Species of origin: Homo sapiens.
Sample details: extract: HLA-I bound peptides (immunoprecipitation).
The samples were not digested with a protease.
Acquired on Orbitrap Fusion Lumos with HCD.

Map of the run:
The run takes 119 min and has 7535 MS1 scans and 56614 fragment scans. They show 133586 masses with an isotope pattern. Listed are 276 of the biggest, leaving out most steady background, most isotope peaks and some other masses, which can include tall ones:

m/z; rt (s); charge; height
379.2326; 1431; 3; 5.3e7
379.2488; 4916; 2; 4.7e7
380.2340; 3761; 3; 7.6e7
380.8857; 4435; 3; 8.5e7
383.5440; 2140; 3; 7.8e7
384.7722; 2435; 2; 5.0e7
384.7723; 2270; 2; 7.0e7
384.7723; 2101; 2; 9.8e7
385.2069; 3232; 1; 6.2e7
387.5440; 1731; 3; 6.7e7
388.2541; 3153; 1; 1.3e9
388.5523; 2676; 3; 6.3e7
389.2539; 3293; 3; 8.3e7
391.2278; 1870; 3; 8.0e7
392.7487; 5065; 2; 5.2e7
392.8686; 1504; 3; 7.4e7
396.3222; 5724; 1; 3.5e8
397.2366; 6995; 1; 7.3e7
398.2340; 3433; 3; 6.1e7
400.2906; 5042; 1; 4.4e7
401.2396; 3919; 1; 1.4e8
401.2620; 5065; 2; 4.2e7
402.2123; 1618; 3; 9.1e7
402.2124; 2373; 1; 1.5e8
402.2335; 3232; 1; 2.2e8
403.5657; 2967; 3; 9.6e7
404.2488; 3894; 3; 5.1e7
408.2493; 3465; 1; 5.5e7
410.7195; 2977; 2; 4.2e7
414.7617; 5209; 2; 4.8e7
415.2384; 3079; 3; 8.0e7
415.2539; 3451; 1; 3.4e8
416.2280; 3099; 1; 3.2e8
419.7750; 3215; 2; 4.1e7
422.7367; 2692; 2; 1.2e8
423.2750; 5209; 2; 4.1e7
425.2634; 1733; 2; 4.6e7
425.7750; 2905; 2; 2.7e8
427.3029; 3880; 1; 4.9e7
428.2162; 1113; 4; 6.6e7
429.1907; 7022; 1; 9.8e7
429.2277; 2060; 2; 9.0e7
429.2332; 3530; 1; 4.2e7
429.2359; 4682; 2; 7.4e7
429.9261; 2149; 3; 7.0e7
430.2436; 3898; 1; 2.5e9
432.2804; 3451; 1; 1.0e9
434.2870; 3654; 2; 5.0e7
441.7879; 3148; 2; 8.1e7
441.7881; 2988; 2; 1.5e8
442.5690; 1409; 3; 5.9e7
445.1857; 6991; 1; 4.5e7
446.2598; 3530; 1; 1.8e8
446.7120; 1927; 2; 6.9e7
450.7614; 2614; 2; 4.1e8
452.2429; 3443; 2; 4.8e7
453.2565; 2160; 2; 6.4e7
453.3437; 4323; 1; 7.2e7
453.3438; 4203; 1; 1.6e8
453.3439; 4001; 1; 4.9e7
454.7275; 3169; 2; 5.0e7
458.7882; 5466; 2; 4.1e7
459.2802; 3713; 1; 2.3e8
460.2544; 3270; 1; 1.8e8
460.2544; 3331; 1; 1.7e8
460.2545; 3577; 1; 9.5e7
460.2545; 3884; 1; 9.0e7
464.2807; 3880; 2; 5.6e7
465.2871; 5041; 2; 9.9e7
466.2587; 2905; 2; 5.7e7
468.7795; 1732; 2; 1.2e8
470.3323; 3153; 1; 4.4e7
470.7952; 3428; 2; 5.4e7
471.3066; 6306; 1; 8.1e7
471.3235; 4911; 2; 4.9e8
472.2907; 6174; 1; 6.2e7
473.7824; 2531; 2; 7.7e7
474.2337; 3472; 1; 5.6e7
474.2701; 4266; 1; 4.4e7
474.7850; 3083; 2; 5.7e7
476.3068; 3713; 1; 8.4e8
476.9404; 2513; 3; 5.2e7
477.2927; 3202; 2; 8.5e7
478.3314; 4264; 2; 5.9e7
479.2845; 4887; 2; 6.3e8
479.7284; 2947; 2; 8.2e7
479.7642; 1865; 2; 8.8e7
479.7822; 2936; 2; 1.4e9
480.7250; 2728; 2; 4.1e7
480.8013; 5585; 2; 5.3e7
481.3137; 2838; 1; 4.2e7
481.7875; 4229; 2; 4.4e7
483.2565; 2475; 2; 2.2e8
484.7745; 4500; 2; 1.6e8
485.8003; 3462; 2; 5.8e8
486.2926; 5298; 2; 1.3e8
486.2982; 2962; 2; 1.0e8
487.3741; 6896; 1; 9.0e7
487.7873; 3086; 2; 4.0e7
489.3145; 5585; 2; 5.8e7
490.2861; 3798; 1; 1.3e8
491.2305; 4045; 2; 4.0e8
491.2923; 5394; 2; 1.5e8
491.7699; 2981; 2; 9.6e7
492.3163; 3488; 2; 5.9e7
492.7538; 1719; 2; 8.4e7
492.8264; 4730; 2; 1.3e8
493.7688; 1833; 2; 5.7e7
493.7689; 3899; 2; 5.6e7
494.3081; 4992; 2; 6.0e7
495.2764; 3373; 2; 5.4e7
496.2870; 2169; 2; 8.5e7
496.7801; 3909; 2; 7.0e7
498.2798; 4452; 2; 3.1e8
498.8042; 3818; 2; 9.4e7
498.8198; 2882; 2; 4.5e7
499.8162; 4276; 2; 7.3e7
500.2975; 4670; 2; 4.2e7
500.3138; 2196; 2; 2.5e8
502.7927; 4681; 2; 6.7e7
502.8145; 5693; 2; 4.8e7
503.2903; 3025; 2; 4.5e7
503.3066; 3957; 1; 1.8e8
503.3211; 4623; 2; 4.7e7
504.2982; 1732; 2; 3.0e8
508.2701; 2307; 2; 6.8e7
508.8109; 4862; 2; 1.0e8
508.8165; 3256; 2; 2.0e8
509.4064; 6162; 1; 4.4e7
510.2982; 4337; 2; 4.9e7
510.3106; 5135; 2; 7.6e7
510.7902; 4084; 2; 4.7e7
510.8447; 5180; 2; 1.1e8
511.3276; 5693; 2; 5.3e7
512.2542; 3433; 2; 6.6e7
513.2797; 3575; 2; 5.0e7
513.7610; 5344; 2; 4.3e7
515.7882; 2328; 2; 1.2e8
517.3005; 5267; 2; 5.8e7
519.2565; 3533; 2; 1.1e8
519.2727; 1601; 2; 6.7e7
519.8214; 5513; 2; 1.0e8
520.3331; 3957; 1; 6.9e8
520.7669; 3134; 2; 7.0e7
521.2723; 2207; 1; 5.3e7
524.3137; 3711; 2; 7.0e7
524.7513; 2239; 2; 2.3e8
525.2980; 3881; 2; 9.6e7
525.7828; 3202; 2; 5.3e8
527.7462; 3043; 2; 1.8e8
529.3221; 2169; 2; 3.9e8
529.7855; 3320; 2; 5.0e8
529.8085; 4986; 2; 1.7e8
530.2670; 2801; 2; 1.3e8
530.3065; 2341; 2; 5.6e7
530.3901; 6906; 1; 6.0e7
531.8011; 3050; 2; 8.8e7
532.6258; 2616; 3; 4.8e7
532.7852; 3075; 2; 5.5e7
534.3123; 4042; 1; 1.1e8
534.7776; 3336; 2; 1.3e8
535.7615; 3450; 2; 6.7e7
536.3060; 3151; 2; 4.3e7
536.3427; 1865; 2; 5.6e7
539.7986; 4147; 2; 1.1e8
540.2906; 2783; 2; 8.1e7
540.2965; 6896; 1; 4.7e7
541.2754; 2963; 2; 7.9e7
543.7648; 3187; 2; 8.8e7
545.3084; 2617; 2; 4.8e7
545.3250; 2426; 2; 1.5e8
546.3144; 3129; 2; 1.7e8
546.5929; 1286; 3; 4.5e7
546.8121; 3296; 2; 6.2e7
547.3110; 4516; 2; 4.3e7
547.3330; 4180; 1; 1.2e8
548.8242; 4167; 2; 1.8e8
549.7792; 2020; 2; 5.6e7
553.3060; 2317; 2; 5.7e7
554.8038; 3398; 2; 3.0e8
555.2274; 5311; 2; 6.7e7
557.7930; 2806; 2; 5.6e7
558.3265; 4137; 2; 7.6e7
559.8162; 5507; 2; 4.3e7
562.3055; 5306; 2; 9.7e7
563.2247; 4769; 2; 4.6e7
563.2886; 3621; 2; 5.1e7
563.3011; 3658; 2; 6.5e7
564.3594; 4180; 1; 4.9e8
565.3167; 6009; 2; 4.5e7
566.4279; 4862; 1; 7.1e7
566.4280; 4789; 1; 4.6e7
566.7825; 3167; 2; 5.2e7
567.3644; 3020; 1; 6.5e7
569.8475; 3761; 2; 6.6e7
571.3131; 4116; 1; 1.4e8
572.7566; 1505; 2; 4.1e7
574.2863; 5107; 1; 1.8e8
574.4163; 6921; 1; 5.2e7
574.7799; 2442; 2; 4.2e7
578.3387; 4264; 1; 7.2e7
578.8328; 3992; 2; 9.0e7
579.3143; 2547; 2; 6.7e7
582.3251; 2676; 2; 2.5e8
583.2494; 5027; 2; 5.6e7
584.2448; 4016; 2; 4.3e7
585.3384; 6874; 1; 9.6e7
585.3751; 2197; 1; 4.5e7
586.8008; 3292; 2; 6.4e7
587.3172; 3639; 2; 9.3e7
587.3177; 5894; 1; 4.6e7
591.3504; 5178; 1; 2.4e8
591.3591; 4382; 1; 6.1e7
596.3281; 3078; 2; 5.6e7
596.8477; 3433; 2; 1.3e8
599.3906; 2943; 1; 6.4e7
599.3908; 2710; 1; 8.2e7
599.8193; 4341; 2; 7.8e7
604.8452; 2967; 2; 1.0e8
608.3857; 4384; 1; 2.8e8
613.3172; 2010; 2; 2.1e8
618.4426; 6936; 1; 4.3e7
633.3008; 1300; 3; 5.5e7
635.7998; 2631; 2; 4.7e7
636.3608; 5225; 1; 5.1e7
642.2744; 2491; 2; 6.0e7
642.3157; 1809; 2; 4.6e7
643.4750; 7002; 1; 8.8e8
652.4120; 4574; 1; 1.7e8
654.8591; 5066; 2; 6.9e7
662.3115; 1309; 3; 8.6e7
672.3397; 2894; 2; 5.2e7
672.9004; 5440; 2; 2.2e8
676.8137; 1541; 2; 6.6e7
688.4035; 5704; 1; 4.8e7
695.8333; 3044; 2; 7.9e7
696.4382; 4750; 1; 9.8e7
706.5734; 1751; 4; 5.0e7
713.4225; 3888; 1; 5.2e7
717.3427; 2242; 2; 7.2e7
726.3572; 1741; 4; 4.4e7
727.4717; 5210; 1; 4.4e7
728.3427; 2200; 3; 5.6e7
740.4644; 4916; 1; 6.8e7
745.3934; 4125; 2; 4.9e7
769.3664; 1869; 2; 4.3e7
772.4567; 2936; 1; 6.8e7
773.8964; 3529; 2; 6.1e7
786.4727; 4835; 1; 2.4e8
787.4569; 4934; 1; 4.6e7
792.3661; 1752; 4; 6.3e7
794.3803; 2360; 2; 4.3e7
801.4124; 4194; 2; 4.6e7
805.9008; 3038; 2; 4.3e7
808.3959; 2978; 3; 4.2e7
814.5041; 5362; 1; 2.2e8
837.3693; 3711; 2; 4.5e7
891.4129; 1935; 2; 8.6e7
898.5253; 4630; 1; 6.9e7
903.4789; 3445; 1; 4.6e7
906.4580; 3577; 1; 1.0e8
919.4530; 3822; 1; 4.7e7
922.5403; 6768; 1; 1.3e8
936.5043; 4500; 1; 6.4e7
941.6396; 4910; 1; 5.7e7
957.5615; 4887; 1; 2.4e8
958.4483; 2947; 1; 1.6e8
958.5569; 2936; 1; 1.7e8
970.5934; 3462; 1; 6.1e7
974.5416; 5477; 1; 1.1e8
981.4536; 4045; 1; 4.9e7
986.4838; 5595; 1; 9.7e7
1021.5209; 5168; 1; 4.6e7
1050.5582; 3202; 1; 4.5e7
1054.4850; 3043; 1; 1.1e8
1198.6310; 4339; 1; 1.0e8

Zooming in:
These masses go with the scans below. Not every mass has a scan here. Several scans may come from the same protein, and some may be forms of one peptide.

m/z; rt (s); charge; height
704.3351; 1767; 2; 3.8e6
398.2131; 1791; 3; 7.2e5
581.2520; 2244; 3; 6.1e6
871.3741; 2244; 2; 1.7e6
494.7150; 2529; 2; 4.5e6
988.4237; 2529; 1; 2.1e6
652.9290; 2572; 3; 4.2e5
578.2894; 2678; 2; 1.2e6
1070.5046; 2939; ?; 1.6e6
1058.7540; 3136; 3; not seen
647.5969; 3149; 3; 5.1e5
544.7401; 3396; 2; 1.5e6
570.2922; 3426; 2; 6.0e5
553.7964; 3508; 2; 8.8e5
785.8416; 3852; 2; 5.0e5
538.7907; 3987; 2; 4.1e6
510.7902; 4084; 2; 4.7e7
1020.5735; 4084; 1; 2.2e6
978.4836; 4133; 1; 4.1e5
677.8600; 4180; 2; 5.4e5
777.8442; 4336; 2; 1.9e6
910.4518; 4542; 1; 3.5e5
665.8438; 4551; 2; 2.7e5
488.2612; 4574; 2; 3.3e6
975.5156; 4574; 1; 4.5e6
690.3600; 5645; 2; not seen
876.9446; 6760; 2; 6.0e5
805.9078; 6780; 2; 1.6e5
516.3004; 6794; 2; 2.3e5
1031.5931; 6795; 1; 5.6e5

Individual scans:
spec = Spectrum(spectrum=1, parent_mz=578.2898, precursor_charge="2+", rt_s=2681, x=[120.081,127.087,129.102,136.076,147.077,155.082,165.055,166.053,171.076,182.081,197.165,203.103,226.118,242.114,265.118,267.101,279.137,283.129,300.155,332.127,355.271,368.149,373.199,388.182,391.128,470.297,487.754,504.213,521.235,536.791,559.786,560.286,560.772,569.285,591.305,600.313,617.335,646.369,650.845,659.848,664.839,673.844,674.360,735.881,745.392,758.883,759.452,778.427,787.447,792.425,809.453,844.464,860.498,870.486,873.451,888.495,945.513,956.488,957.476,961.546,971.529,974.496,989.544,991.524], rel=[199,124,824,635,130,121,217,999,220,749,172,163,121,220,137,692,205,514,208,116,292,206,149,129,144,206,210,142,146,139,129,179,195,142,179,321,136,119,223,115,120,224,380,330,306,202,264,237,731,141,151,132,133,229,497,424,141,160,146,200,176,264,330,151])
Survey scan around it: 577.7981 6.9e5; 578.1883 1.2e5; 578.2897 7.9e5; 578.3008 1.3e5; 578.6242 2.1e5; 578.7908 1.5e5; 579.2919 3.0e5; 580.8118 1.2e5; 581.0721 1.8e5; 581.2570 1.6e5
Marked peaks:
182.081,y1
136.076,Y immonium
283.129,y2
873.451,b7
745.392,b6
355.271,b3
974.496,b8
487.754,b8²⁺
470.297,b4
956.488,b8-H2O
809.453,b7-CH4SO
373.199,b6²⁺
521.235,y4-H2O
957.476,b8-NH3
391.128,internal DM(ox)Q
504.213,internal LDM(ox)Q
569.285,p-H2O²⁺
265.118,y2-H2O
617.335,b5
Best candidate: KILDM(ox)QQTY
Assignment confidence: high, 99%
Protein: Zinc finger CCCH domain-containing protein 7B (ZC3H7B, Q9UGR2)
Looks chimeric with: YPSRAVITTM(ox), charge 2, m/z 577.80; its peaks: y1 166.053, y2 267.101, y3 368.149, b6 674.360, b7 787.447, b8 888.495, b9 989.544, y9 991.524

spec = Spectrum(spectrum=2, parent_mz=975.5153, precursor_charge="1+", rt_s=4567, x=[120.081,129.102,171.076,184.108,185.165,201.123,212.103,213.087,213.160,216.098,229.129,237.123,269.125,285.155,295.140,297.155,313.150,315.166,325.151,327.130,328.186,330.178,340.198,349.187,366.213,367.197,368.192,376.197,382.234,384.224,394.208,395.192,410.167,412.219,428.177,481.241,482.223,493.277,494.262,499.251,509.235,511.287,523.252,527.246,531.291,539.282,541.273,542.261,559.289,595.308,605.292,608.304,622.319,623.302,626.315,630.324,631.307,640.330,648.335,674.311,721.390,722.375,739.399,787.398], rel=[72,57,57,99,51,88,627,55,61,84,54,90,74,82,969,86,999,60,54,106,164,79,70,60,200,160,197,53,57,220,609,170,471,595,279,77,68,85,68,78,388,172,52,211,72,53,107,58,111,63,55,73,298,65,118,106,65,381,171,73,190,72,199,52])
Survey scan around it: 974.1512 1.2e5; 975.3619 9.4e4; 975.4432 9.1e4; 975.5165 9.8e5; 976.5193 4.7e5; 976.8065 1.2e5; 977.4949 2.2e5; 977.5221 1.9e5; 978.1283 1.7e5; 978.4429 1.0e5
Marked peaks:
640.330,b6
622.319,b6-H2O
739.399,b7
721.390,b7-H2O
511.287,a5
648.335,y6
328.186,b3
630.324,y6-H2O
237.123,y2
722.375,b7-NH3
120.081,F immonium
623.302,b6-NH3
631.307,y6-NH3
213.160,b2
539.282,b5
185.165,a2
Best candidate: VLDPNTVFA
Assignment confidence: high, 99%
Protein: Alpha-1-antiproteinase (SERPINA1, P34955, Bos taurus), a common contaminant

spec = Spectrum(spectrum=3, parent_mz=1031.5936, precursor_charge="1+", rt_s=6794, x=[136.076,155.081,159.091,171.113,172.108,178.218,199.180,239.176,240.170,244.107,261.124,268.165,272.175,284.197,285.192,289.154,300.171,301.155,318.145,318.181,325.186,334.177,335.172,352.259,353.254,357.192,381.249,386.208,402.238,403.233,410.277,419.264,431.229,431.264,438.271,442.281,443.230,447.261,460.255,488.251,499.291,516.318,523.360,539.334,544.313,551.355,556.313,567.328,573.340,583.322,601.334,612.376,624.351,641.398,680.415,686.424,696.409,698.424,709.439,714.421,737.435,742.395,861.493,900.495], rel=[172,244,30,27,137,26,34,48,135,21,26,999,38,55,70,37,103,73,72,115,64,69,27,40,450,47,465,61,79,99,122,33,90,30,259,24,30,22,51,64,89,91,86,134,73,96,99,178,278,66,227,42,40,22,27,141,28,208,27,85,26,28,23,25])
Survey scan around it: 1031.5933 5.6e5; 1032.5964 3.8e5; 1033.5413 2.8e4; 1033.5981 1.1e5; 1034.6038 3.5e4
Marked peaks:
573.340,a6
601.334,b6
698.424,y6
136.076,Y immonium
686.424,a7
318.181,y2
300.171,y2-H2O
403.233,a4
431.229,b4
714.421,b7
334.177,b3
583.322,b6-H2O
488.251,b5
460.255,a5
431.264,y3
159.091,W immonium
696.409,b7-H2O
171.113,b2
900.495,b8
861.493,y7
Best candidate: GLYPGLIWL
Assignment confidence: high, 99%
Protein: Interferon regulatory factor 6 (IRF6, O14896)

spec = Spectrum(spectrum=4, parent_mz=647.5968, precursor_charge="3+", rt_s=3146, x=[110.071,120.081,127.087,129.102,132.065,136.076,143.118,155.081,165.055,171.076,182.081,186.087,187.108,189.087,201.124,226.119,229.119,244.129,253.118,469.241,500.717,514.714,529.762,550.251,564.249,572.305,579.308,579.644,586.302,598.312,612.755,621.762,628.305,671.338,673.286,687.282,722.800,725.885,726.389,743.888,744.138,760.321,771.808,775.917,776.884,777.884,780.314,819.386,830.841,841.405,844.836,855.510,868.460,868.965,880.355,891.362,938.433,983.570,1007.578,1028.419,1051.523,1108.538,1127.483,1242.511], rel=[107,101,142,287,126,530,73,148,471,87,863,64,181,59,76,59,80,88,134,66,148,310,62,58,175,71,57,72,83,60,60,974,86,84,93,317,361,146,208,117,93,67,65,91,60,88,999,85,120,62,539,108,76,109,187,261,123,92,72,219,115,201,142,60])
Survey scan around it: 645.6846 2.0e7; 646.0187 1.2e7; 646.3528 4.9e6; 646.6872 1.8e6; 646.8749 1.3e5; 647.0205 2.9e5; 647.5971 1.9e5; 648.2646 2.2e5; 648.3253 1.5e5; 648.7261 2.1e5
Marked peaks:
780.314,b14²⁺
621.762,b11²⁺
182.081,y1
844.836,b15²⁺
136.076,Y immonium
722.800,b13²⁺
687.282,b12²⁺
514.714,b9²⁺
891.362,b8
1028.419,b9
880.355,b16²⁺
564.249,b10²⁺
1127.483,b10
253.118,y2
110.071,H immonium
673.286,b6
760.321,b7
771.808,b14-NH3²⁺
1242.511,b11
612.755,b11-H2O²⁺
189.087,a2
Best candidate: SEADRNSMHVDMADEAY
Assignment confidence: high, 99%
Protein: Methylcrotonoyl-CoA carboxylase subunit alpha, mitochondrial (MCCC1, Q96RQ3)

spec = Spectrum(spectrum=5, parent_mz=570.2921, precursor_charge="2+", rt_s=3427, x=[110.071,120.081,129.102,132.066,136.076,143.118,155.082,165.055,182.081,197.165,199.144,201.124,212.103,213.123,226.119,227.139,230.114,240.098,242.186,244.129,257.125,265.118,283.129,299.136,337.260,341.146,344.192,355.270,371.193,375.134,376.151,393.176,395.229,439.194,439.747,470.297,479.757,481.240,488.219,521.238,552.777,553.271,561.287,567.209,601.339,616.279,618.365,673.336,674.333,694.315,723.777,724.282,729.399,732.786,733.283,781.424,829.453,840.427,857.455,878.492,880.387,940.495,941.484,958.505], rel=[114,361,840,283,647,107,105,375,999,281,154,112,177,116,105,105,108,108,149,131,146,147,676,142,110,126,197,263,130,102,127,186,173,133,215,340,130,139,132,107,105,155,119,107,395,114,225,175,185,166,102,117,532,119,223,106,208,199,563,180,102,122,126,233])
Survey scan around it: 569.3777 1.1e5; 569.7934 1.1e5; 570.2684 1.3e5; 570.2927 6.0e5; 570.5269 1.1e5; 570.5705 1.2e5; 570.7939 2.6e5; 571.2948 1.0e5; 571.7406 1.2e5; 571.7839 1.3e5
Compared with scan 1, the neutral mass is about 16.00 Da lighter. Recurring here: that scan's b3, b4, y1 and y2. Moved by the same mass, divided by the ion's charge: that scan's b5 to 601.339, b6 to 729.399, b7 to 857.455, b8 to 958.505, b8²⁺ to 479.757.
Marked peaks:
182.081,y1
283.129,y2
136.076,Y immonium
857.455,b7
729.399,b6
601.339,b5
470.297,b4
355.270,b3
958.505,b8
840.427,b7-NH3
393.176,y3-H2O
212.103,internal QT-H2O
242.186,b2
265.118,y2-H2O
257.125,internal QQ
488.219,internal LDMQ
479.757,b8²⁺
941.484,b8-NH3
940.495,b8-H2O
561.287,p-H2O²⁺
337.260,b3-H2O
230.114,internal QT
521.238,y4-H2O
227.139,b4-NH3²⁺
880.387,y7-H2O
375.134,internal DMQ
Best candidate: KILDMQQTY
Assignment confidence: high, 99%
Protein: Zinc finger CCCH domain-containing protein 7B (ZC3H7B, Q9UGR2)

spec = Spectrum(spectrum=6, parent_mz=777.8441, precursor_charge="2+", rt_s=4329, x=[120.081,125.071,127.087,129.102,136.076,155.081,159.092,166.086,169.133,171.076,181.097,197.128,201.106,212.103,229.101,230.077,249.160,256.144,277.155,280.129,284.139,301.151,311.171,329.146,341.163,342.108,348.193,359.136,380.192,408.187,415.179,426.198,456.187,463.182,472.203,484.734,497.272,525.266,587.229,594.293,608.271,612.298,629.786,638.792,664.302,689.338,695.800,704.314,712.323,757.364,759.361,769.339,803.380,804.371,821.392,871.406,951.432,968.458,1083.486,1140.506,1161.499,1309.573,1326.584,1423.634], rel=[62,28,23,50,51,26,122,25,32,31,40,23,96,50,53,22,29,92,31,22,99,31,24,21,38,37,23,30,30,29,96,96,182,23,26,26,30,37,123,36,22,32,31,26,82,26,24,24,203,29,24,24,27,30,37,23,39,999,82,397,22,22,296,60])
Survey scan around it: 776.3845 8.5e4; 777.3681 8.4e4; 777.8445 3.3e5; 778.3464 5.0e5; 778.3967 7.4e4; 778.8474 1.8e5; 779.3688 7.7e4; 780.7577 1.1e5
Marked peaks:
968.458,y8
1140.506,y10
1326.584,y11
712.323,y12²⁺
456.187,internal PWGD
587.229,b5
159.092,W immonium
284.139,internal PW
415.179,b3
201.106,a2
256.144,internal PW-CO
1083.486,y9
120.081,F immonium
1423.634,y12
229.101,b2
136.076,Y immonium
212.103,internal PN
951.432,y8-NH3
341.163,internal PWG
359.136,internal WGD
757.364,y6
484.734,y8²⁺
472.203,b4
689.338,internal PNYRSA
166.086,y1
871.406,y7
280.129,y2
Best candidate: MPWGDPNYRSANF
Assignment confidence: high, 99%
Protein: E3 ubiquitin-protein ligase RNF114 (RNF114, Q9Y508)

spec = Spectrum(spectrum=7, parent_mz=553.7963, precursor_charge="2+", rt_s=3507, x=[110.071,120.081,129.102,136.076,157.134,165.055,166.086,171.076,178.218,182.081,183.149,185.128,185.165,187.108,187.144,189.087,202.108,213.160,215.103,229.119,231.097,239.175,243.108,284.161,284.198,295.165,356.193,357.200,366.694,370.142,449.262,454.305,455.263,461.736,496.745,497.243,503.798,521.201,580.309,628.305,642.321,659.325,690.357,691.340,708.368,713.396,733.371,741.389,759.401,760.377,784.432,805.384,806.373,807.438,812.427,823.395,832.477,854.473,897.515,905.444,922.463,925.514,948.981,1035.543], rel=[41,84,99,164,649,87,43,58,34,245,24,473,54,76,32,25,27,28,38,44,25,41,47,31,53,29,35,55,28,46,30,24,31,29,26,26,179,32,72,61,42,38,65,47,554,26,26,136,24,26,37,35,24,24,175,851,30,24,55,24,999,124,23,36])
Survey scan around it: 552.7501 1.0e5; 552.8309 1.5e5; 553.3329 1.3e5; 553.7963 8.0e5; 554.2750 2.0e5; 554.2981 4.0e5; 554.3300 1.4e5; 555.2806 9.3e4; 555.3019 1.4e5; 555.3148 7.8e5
Marked peaks:
922.463,y7
823.395,y6
157.134,a2
708.368,y5
185.128,b2
182.081,y1
812.427,b7
136.076,Y immonium
925.514,b8
187.108,internal VD-CO
580.309,y4
690.357,y5-H2O
897.515,a8
185.165,internal LV-CO
284.198,b3
691.340,y5-NH3
215.103,internal VD
784.432,a7
1035.543,y8
805.384,y6-H2O
295.165,y2
461.736,y7²⁺
213.160,internal LV
806.373,y6-NH3
905.444,y7-NH3
Best candidate: ALVDQRELY
Assignment confidence: high, 99%
Protein: Trafficking protein particle complex subunit 2-like protein (TRAPPC2L, Q9UL33)

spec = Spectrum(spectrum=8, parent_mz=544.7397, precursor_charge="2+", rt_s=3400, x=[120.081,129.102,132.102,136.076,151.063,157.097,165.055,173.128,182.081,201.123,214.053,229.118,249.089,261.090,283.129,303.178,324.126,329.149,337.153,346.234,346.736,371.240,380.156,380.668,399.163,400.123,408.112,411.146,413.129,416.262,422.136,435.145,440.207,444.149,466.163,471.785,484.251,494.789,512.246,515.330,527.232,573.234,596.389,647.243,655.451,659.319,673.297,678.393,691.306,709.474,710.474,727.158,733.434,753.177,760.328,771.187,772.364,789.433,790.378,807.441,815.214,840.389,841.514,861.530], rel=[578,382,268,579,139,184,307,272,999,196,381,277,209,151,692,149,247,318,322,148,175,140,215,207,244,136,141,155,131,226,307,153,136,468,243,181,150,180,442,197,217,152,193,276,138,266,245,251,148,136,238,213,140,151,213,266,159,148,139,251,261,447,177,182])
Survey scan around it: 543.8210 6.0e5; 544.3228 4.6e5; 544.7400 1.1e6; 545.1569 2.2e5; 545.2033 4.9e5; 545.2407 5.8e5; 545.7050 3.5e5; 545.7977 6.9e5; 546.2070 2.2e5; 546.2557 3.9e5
Marked peaks:
182.081,y1
136.076,Y immonium
120.081,F immonium
840.389,y7
329.149,y2
647.243,b6
324.126,b6²⁺
399.163,internal SSSH
760.328,b7
249.089,b2
380.668,b7²⁺
Best candidate: TM(ox)SSSHLFY
Assignment confidence: high, 99%
Protein: Insulin-like growth factor 1 (IGF1, P05019)

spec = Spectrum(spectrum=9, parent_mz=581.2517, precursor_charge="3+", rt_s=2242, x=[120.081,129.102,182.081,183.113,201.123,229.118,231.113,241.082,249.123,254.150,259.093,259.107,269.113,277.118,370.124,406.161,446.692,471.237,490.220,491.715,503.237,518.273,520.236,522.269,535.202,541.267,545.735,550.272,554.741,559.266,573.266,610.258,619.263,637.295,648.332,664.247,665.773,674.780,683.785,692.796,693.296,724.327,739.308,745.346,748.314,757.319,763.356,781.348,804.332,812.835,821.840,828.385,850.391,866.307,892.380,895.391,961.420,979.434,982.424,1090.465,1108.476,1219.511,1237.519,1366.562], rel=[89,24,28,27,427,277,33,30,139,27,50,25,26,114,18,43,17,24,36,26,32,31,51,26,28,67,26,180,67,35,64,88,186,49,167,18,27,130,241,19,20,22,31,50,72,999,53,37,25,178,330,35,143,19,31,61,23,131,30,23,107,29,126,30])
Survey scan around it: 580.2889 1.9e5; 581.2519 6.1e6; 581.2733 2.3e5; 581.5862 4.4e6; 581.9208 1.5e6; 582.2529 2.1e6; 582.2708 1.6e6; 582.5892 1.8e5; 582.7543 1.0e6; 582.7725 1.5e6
Marked peaks:
757.319,y12²⁺
201.123,a2
821.840,y13²⁺
229.118,b2
683.785,y11²⁺
619.263,y10²⁺
812.835,y13-H2O²⁺
648.332,y5
850.391,y7
249.123,internal EF-CO
979.434,y8
674.780,y11-H2O²⁺
1237.519,y10
277.118,internal EF
1108.476,y9
120.081,F immonium
610.258,y10-H2O²⁺
748.314,y12-H2O²⁺
554.741,y9²⁺
763.356,y6
520.236,y4
745.346,y6-H2O
259.093,internal EE
406.161,internal EFE
490.220,y8²⁺
1366.562,y11
241.082,internal EE-H2O
1219.511,y10-H2O
535.202,internal EFEE
545.735,y9-H2O²⁺
259.107,internal EF-H2O
961.420,y8-H2O
1090.465,y9-H2O
Best candidate: VEFEEEESDKRESE
Assignment confidence: high, 99%
Protein: Methylcrotonoyl-CoA carboxylase subunit alpha, mitochondrial (MCCC1, Q96RQ3)

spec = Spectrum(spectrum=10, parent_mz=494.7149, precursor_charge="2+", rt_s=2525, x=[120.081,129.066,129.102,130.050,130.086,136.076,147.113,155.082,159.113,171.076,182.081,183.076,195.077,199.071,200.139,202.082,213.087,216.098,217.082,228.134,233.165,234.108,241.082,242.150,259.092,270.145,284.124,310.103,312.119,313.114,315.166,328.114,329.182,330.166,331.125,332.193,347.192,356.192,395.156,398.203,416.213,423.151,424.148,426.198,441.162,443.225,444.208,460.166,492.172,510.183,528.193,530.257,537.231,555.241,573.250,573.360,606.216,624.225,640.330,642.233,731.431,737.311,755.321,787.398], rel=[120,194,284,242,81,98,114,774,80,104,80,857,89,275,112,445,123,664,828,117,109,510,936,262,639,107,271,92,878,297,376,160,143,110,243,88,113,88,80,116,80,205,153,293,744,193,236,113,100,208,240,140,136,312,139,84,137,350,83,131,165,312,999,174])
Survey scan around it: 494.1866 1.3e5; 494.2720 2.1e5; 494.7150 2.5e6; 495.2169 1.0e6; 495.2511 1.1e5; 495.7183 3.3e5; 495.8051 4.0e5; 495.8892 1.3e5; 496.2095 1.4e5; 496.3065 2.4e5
Marked peaks:
755.321,b7
217.082,y2-NH3
216.098,y2-H2O
234.108,y2
624.225,b6-H2O
737.311,b7-H2O
284.124,b3
528.193,b5
444.208,y4-NH3
510.183,b5-H2O
443.225,y4-H2O
329.182,y3-H2O
642.233,b6
213.087,b2
347.192,y3
330.166,y3-NH3
195.077,b2-H2O
356.192,internal NIQ
395.156,b4-H2O
Best candidate: DPAEDNIQS
Assignment confidence: fairly high, 90%
Protein: Nebulin (NEB, P20929)

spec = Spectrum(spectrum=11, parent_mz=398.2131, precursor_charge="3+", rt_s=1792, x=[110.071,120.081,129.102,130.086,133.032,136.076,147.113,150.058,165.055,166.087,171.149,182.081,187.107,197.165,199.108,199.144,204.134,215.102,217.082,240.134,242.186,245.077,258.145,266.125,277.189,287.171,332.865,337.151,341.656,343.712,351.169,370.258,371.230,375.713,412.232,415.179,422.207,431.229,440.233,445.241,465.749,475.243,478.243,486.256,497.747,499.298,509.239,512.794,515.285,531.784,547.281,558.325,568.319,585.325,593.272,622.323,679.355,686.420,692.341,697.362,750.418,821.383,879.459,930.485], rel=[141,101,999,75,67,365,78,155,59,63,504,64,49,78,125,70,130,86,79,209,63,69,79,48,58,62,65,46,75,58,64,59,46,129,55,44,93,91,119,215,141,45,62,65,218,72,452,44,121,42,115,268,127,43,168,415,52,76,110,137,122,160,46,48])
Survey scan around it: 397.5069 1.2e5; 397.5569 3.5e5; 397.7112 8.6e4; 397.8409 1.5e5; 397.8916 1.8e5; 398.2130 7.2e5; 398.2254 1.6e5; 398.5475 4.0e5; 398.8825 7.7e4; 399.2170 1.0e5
Marked peaks:
129.102,y1-H2O
171.149,a2
509.239,y5
622.323,y6
558.325,y6-CH4SO
497.747,y9²⁺
445.241,y5-CH4SO
465.749,y9-CH4SO²⁺
204.134,y2
375.713,y7²⁺
750.418,y7
515.285,y10-CH4SO²⁺
440.233,y8²⁺
547.281,y10²⁺
422.207,y4
431.229,y8-H2O²⁺
147.113,y1
686.420,y7-CH4SO
130.086,y1-NH3
199.144,b2
486.256,internal DEKI
351.169,y3
287.171,y3-CH4SO
343.712,y7-CH4SO²⁺
187.107,y2-NH3
930.485,y9-CH4SO
371.230,internal EKI
879.459,y8
Best candidate: VVDEKISAM(ox)GK
Assignment confidence: high, 99%
Protein: Trafficking protein particle complex subunit 2-like protein (TRAPPC2L, Q9UL33)

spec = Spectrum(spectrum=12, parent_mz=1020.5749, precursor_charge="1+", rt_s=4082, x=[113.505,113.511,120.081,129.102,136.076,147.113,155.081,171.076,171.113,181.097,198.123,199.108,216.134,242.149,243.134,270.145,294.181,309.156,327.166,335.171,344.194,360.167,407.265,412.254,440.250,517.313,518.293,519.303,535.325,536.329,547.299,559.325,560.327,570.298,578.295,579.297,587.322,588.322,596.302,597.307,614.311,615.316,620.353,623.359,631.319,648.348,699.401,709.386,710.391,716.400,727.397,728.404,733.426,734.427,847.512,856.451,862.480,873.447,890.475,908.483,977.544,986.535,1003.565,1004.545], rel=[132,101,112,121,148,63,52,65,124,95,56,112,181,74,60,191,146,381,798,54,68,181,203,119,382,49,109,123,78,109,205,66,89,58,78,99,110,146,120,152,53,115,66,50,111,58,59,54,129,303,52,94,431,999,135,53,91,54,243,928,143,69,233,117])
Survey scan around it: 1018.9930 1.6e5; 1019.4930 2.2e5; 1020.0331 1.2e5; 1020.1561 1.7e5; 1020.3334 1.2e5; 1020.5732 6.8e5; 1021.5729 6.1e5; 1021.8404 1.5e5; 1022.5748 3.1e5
Marked peaks:
733.426,y6
716.400,y6-NH3
407.265,y3
294.181,y2
129.102,y1-H2O
596.302,b6-H2O
120.081,F immonium
518.293,y4-NH3
535.325,y4
147.113,y1
699.401,a7
709.386,b7-H2O
614.311,b6
856.451,b8-H2O
727.397,b7
517.313,y4-H2O
Best candidate: SSLPTQLFK
Assignment confidence: high, 99%
Protein: Insulin-like growth factor 1 (IGF1, P05019)

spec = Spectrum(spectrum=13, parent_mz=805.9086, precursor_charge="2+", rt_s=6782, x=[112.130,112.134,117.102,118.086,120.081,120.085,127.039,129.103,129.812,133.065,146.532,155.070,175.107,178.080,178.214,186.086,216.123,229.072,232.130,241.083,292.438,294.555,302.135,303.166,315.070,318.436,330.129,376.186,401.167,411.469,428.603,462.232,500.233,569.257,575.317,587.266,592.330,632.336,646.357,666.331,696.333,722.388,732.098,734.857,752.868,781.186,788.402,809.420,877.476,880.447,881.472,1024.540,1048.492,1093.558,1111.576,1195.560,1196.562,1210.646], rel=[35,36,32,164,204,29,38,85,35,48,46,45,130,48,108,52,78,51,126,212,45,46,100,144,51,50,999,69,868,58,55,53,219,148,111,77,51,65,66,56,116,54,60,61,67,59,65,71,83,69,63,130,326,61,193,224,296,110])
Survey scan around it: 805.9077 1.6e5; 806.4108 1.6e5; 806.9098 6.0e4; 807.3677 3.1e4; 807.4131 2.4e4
Marked peaks:
330.129,b3
401.167,b4
1048.492,b10
1196.562,b11 13C
1195.560,b11
500.233,b5
241.083,b2-H2O
120.081,F immonium
1111.576,y11
118.086,y1
569.257,b6-H2O
303.166,y4
175.107,y2
1024.540,y10
232.130,y3
1210.646,y12
302.135,a3
877.476,y9
587.266,b6
376.186,internal DFL
632.336,y13-H2O²⁺
1093.558,y11-H2O
462.232,internal FAKD
186.086,internal AGG
Best candidate: (ac)-TDAAVSFAKDFLAGGV
Assignment confidence: high, 99%
Protein: ADP/ATP translocase 2 (SLC25A5, P05141)

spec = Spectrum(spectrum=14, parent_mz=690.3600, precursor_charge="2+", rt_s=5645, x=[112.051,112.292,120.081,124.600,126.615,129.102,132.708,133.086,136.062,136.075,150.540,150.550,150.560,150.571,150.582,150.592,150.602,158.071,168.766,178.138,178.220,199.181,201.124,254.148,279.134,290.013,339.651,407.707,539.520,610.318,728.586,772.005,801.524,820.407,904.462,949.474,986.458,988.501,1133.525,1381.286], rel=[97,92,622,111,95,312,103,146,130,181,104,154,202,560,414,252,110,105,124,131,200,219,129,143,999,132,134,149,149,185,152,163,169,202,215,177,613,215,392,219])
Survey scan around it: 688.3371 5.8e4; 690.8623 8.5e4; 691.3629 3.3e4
Marked peaks: no ion series assigned
Best candidate: no peptide assigned

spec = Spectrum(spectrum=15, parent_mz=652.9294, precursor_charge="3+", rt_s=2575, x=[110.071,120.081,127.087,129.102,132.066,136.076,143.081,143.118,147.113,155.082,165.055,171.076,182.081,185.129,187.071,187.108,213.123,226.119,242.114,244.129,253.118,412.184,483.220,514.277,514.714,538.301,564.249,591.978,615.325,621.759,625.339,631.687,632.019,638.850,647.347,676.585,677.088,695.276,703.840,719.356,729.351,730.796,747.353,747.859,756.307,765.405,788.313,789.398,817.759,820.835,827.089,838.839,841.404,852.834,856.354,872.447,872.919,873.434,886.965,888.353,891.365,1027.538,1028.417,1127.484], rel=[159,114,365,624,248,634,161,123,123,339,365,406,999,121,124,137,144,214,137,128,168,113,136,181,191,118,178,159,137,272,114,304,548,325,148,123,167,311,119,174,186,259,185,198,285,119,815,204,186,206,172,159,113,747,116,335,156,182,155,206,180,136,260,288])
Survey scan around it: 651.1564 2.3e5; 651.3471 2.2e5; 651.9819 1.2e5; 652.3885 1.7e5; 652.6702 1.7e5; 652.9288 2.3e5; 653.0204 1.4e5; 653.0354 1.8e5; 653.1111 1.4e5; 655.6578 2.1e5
Relative to scan 4, the neutral mass is about 16.00 Da heavier. The peaks in common include that scan's b8, b9, b9²⁺, b10, b10²⁺, b11²⁺, y1 and y2. Moved by the same mass, divided by the ion's charge: that scan's b12²⁺ to 695.276, b13²⁺ to 730.796, b14²⁺ to 788.313, b15²⁺ to 852.834, b16²⁺ to 888.353.
Marked peaks:
182.081,y1
788.313,b14²⁺
852.834,b15²⁺
136.076,Y immonium
695.276,b12²⁺
1127.484,b10
621.759,b11²⁺
1028.417,b9
730.796,b13²⁺
888.353,b16²⁺
514.714,b9²⁺
891.365,b8
564.249,b10²⁺
253.118,y2
110.071,H immonium
Best candidate: SEADRNSMHVDM(ox)ADEAY
Assignment confidence: high, 99%
Protein: Methylcrotonoyl-CoA carboxylase subunit alpha, mitochondrial (MCCC1, Q96RQ3)

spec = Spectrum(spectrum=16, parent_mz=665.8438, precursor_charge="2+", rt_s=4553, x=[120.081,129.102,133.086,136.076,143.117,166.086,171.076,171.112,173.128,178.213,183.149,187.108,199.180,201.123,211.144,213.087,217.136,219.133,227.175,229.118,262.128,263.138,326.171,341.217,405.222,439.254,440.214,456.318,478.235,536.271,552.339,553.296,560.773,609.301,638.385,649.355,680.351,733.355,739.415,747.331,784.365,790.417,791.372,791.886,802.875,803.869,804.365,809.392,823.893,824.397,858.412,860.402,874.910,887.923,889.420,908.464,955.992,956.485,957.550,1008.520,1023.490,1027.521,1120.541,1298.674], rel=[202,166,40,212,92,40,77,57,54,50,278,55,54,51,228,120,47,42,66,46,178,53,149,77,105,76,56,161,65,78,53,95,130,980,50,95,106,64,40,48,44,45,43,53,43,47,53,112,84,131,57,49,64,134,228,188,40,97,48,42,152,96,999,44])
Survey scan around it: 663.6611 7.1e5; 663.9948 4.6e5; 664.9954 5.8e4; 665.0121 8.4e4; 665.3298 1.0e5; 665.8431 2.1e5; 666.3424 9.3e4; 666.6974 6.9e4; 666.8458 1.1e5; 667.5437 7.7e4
Marked peaks:
1120.541,y9
609.301,y10²⁺
183.149,a2
211.144,b2
120.081,F immonium
908.464,y7
1023.490,y8
560.773,y9²⁺
213.087,internal PD
809.392,y6
680.351,y5
263.138,y2
201.123,internal VE-CO
229.118,internal VE
166.086,y1
Best candidate: LPPDVEFNRPF
Assignment confidence: high, 99%
Protein: Alpha-1-antiproteinase (SERPINA1, P34955, Bos taurus), a common contaminant

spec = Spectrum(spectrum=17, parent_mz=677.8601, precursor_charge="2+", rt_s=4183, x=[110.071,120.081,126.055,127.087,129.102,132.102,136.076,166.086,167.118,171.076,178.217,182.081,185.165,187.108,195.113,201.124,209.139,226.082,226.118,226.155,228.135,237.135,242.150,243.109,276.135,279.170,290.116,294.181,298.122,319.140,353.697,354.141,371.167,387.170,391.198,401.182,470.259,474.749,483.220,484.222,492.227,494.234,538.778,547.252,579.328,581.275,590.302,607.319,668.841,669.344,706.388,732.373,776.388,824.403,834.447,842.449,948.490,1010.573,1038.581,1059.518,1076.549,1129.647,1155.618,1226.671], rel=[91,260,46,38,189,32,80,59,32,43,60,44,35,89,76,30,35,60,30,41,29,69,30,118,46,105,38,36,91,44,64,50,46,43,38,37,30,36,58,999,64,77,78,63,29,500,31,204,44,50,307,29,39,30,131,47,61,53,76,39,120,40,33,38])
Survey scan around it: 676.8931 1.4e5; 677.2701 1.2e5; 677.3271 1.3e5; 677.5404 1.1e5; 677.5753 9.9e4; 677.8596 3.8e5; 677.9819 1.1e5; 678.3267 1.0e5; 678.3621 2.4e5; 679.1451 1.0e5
Marked peaks:
706.388,b6
120.081,F immonium
607.319,b5
834.447,b7
1076.549,b9
279.170,y2
110.071,H immonium
538.778,b9²⁺
494.234,b4
237.135,b2
353.697,b6²⁺
948.490,b8
669.344,p-NH3²⁺
371.167,internal QNQ
1059.518,b9-NH3
474.749,b8²⁺
209.139,a2
132.102,y1
470.259,internal VEQL
579.328,a5
Best candidate: HVEQLVQNQFI
Assignment confidence: high, 99%
Protein: Threonine synthase-like 1 (THNSL1, Q8IYQ7)

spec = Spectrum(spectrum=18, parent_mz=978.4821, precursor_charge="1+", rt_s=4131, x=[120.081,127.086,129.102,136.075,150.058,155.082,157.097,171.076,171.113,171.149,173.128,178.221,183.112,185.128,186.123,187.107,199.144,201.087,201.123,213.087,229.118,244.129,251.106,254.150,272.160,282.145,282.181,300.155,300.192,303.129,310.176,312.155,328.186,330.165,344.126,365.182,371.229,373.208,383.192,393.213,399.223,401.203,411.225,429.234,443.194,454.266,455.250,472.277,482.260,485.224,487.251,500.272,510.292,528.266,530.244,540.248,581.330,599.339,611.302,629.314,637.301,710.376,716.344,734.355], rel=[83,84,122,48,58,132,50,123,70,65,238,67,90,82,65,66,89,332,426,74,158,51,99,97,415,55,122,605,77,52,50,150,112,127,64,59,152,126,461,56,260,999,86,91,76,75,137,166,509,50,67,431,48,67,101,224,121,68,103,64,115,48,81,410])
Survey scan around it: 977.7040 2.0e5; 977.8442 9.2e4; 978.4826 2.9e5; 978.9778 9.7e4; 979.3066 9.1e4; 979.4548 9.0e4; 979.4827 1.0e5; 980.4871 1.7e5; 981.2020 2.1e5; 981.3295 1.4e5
Marked peaks:
401.203,b4
300.155,internal VAE
482.260,b5-H2O
383.192,b4-H2O
500.272,b5
201.123,b2
272.160,b3
399.223,internal VAEV
173.128,a2
472.277,a5
312.155,internal VET-H2O
330.165,internal VET
373.208,a4
581.330,b6-H2O
328.186,internal EVV
251.106,y2
429.234,internal VVET
599.339,b6
150.058,y1
282.145,internal VAE-H2O
310.176,internal EVV-H2O
710.376,b7-H2O
Best candidate: TVAEVVETM
Assignment confidence: high, 99%
Protein: Vinculin (VCL, P18206)

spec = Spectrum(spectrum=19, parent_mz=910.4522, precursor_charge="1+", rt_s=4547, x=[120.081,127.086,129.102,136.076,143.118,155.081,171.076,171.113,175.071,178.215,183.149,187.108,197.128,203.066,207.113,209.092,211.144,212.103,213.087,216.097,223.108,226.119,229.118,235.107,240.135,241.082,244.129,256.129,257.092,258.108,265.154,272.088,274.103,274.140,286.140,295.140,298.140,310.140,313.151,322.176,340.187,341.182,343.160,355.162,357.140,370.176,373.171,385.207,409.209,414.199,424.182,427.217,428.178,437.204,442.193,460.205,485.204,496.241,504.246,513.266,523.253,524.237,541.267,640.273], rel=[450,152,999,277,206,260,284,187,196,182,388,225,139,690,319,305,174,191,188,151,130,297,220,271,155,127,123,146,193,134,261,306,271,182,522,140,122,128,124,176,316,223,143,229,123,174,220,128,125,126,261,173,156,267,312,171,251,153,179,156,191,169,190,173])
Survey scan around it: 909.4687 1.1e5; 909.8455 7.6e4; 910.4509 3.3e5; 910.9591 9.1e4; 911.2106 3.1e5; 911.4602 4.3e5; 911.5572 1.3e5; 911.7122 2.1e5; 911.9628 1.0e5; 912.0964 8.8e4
Marked peaks:
286.140,b3
120.081,F immonium
442.193,b5-H2O
265.154,y2
355.162,b4-H2O
373.171,b4
143.118,a2
541.267,b6-H2O
171.113,b2
460.205,b5
Best candidate: GLDSSVSFV
Assignment confidence: high, 99%
Protein: Telomere length regulation protein TEL2 homolog (TELO2, Q9Y4R8)

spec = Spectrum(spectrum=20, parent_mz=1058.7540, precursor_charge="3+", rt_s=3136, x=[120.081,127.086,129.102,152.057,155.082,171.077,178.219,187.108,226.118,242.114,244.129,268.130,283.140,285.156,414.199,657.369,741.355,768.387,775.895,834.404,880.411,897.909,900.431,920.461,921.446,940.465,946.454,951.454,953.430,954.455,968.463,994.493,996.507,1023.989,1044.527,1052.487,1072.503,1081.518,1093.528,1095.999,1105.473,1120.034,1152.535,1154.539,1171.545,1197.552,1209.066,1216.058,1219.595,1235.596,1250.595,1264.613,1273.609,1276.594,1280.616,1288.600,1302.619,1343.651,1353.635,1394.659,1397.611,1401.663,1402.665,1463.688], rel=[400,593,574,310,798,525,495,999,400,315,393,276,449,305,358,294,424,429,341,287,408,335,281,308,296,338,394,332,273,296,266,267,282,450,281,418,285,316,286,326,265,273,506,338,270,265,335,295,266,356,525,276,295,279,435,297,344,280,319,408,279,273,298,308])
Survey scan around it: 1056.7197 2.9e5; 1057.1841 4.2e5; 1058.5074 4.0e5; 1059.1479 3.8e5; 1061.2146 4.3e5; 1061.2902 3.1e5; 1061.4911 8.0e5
Marked peaks: no ion series assigned
Best candidate: no confident match

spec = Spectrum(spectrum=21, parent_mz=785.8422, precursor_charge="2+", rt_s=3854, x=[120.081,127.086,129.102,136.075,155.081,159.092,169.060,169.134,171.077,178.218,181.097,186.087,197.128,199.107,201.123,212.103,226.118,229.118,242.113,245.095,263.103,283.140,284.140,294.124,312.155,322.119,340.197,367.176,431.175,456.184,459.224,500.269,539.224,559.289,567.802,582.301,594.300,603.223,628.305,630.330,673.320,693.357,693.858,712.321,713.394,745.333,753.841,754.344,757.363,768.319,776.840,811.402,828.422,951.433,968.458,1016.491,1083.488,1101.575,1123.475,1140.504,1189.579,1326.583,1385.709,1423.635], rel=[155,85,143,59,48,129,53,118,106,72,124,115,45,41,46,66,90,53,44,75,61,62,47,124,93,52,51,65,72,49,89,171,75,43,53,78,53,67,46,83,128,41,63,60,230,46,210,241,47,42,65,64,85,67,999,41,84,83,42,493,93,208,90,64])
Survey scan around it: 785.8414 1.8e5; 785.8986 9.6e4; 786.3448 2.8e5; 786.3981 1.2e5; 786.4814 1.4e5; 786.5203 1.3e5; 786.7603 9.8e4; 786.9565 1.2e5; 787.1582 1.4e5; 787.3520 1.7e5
Relative to scan 6, this peptide measures about 16.00 Da heavier. Shared peaks include scan 6's y6, y8, y9, y10, y11, y12 and y12²⁺. Moved by the same mass: that scan's b2 to 245.095, b3 to 431.175, b5 to 603.223.
Marked peaks:
968.458,y8
1140.504,y10
754.344,p-CH4SO²⁺ 13C
753.841,p-CH4SO²⁺
1326.583,y11
120.081,F immonium
159.092,W immonium
181.097,b2-CH4SO
186.087,internal AN
1083.488,y9
245.095,b2
539.224,b5-CH4SO
431.175,b3
951.433,y8-NH3
603.223,b5
212.103,internal PN
367.176,b3-CH4SO
776.840,p-H2O²⁺
1423.635,y12
263.103,y2-NH3
712.321,y12²⁺
136.075,Y immonium
594.300,y5
456.184,internal PWGD
284.140,internal PW
757.363,y6
1123.475,y10-NH3
Best candidate: M(ox)PWGDPNYRSANF
Assignment confidence: high, 99%
Protein: E3 ubiquitin-protein ligase RNF114 (RNF114, Q9Y508)

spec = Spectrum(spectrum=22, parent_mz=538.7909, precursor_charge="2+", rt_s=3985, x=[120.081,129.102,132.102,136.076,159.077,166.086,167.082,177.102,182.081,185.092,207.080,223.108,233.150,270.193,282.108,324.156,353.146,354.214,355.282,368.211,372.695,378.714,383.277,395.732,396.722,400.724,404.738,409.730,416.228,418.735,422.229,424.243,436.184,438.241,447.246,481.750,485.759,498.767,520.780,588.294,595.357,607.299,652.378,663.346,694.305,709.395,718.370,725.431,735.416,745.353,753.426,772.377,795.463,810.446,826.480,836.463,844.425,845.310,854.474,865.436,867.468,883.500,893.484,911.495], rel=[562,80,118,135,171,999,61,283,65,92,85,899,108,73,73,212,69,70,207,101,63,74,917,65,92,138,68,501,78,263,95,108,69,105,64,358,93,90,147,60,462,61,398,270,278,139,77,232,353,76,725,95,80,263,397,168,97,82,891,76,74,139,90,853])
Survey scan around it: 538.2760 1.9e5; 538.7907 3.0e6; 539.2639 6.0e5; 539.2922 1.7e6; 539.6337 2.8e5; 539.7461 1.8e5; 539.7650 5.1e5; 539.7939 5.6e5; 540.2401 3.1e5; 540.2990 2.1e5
Marked peaks:
166.086,y1
383.277,b3
223.108,y2
854.474,b8
911.495,b9
753.426,b7
120.081,F immonium
595.357,b5
652.378,b6
826.480,a8
735.416,b7-H2O
694.305,y7
418.735,b8-H2O²⁺
725.431,a7
324.156,y3
355.282,a3
159.077,internal GT
836.463,b8-H2O
883.500,a9
368.211,b7-H2O²⁺
893.484,b9-H2O
270.193,b2
447.246,b9-H2O²⁺
Best candidate: RLLPDGTTGF
Assignment confidence: high, 99%
Protein: Cytosolic beta-glucosidase (GBA3, Q9H227)

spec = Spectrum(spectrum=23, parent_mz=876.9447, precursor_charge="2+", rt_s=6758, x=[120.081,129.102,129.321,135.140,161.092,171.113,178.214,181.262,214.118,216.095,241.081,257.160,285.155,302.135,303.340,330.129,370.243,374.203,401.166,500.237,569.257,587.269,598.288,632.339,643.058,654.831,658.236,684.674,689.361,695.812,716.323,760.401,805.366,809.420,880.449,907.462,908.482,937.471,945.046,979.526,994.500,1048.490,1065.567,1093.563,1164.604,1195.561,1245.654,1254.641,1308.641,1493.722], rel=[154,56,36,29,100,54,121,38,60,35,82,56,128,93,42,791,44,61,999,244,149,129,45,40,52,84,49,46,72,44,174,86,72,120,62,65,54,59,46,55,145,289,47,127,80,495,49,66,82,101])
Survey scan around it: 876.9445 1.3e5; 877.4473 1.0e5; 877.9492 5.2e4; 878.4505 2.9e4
Against scan 13, the neutral mass is about 142.07 Da heavier. Shared peaks include that scan's b3, b4, b5, b6, b10 and b11. Moved by the same mass: that scan's y3 to 374.203 (y5 here).
Marked peaks:
401.166,b4
330.129,b3
1195.561,b11
1048.490,b10
500.237,b5
716.323,b7-H2O
120.081,F immonium
569.257,b6-H2O
587.269,b6
285.155,internal AGGV
1493.722,b15
161.092,y2
302.135,a3
654.831,b12²⁺
241.081,b2-H2O
1308.641,b12
805.366,b8
374.203,y5
214.118,internal GGV
171.113,internal AV
598.288,b11²⁺
Best candidate: (ac)-TDAAVSFAKDFLAGGVAA
Assignment confidence: high, 99%
Protein: ADP/ATP translocase 2 (SLC25A5, P05141)

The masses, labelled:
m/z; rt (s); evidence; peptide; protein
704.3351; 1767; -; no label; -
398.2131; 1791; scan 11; VVDEKISAM(ox)GK; TRAPPC2L
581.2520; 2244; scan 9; VEFEEEESDKRESE; MCCC1
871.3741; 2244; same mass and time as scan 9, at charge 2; VEFEEEESDKRESE; MCCC1
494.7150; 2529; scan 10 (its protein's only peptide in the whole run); DPAEDNIQS; NEB (rests on one peptide)
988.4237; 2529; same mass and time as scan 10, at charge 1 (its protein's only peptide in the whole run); DPAEDNIQS; NEB (rests on one peptide)
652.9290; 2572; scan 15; SEADRNSMHVDM(ox)ADEAY; MCCC1
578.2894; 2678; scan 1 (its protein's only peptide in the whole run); KILDM(ox)QQTY; ZC3H7B (rests on one peptide)
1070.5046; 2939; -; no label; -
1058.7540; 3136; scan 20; no label; -
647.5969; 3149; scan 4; SEADRNSMHVDMADEAY; MCCC1
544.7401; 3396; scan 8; TM(ox)SSSHLFY; IGF1
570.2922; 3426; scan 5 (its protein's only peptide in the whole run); KILDMQQTY; ZC3H7B (rests on one peptide)
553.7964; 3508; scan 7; ALVDQRELY; TRAPPC2L
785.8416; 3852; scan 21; M(ox)PWGDPNYRSANF; RNF114
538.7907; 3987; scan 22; RLLPDGTTGF; GBA3
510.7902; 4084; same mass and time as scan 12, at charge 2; SSLPTQLFK; IGF1
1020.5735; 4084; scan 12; SSLPTQLFK; IGF1
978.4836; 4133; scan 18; TVAEVVETM; VCL
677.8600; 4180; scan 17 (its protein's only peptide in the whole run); HVEQLVQNQFI; THNSL1 (rests on one peptide)
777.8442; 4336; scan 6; MPWGDPNYRSANF; RNF114
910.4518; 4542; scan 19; GLDSSVSFV; TELO2
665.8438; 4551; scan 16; LPPDVEFNRPF; SERPINA1 of Bos taurus, a contaminant
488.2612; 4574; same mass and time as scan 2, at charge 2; VLDPNTVFA; SERPINA1 of Bos taurus, a contaminant
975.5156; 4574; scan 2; VLDPNTVFA; SERPINA1 of Bos taurus, a contaminant
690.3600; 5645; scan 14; no label; -
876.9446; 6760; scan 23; (ac)-TDAAVSFAKDFLAGGVAA; SLC25A5
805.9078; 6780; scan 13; (ac)-TDAAVSFAKDFLAGGV; SLC25A5
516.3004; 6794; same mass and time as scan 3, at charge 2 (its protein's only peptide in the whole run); GLYPGLIWL; IRF6 (rests on one peptide)
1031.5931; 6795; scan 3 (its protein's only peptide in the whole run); GLYPGLIWL; IRF6 (rests on one peptide)

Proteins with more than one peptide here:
- Scans 2 and 16: 2 peptides of Alpha-1-antiproteinase (SERPINA1, P34955, Bos taurus), a common contaminant. These scans cover residues 197-205 and 382-392 of its 416 residues.
- Scans 4, 9 and 15: 2 peptides of Methylcrotonoyl-CoA carboxylase subunit alpha, mitochondrial (MCCC1, Q96RQ3). These scans cover residues 80-96 and 712-725 of its 725 residues.
- Scans 7 and 11: 2 peptides of Trafficking protein particle complex subunit 2-like protein (TRAPPC2L, Q9UL33). These scans cover residues 38-57 of its 140 residues.
- Scans 8 and 12: 2 peptides of Insulin-like growth factor 1 (IGF1, P05019). These scans cover residues 5-13 and 26-34 of its 195 residues.
- Scans 13 and 23: 2 peptides of ADP/ATP translocase 2 (SLC25A5, P05141). These scans cover residues 2-19 of its 298 residues.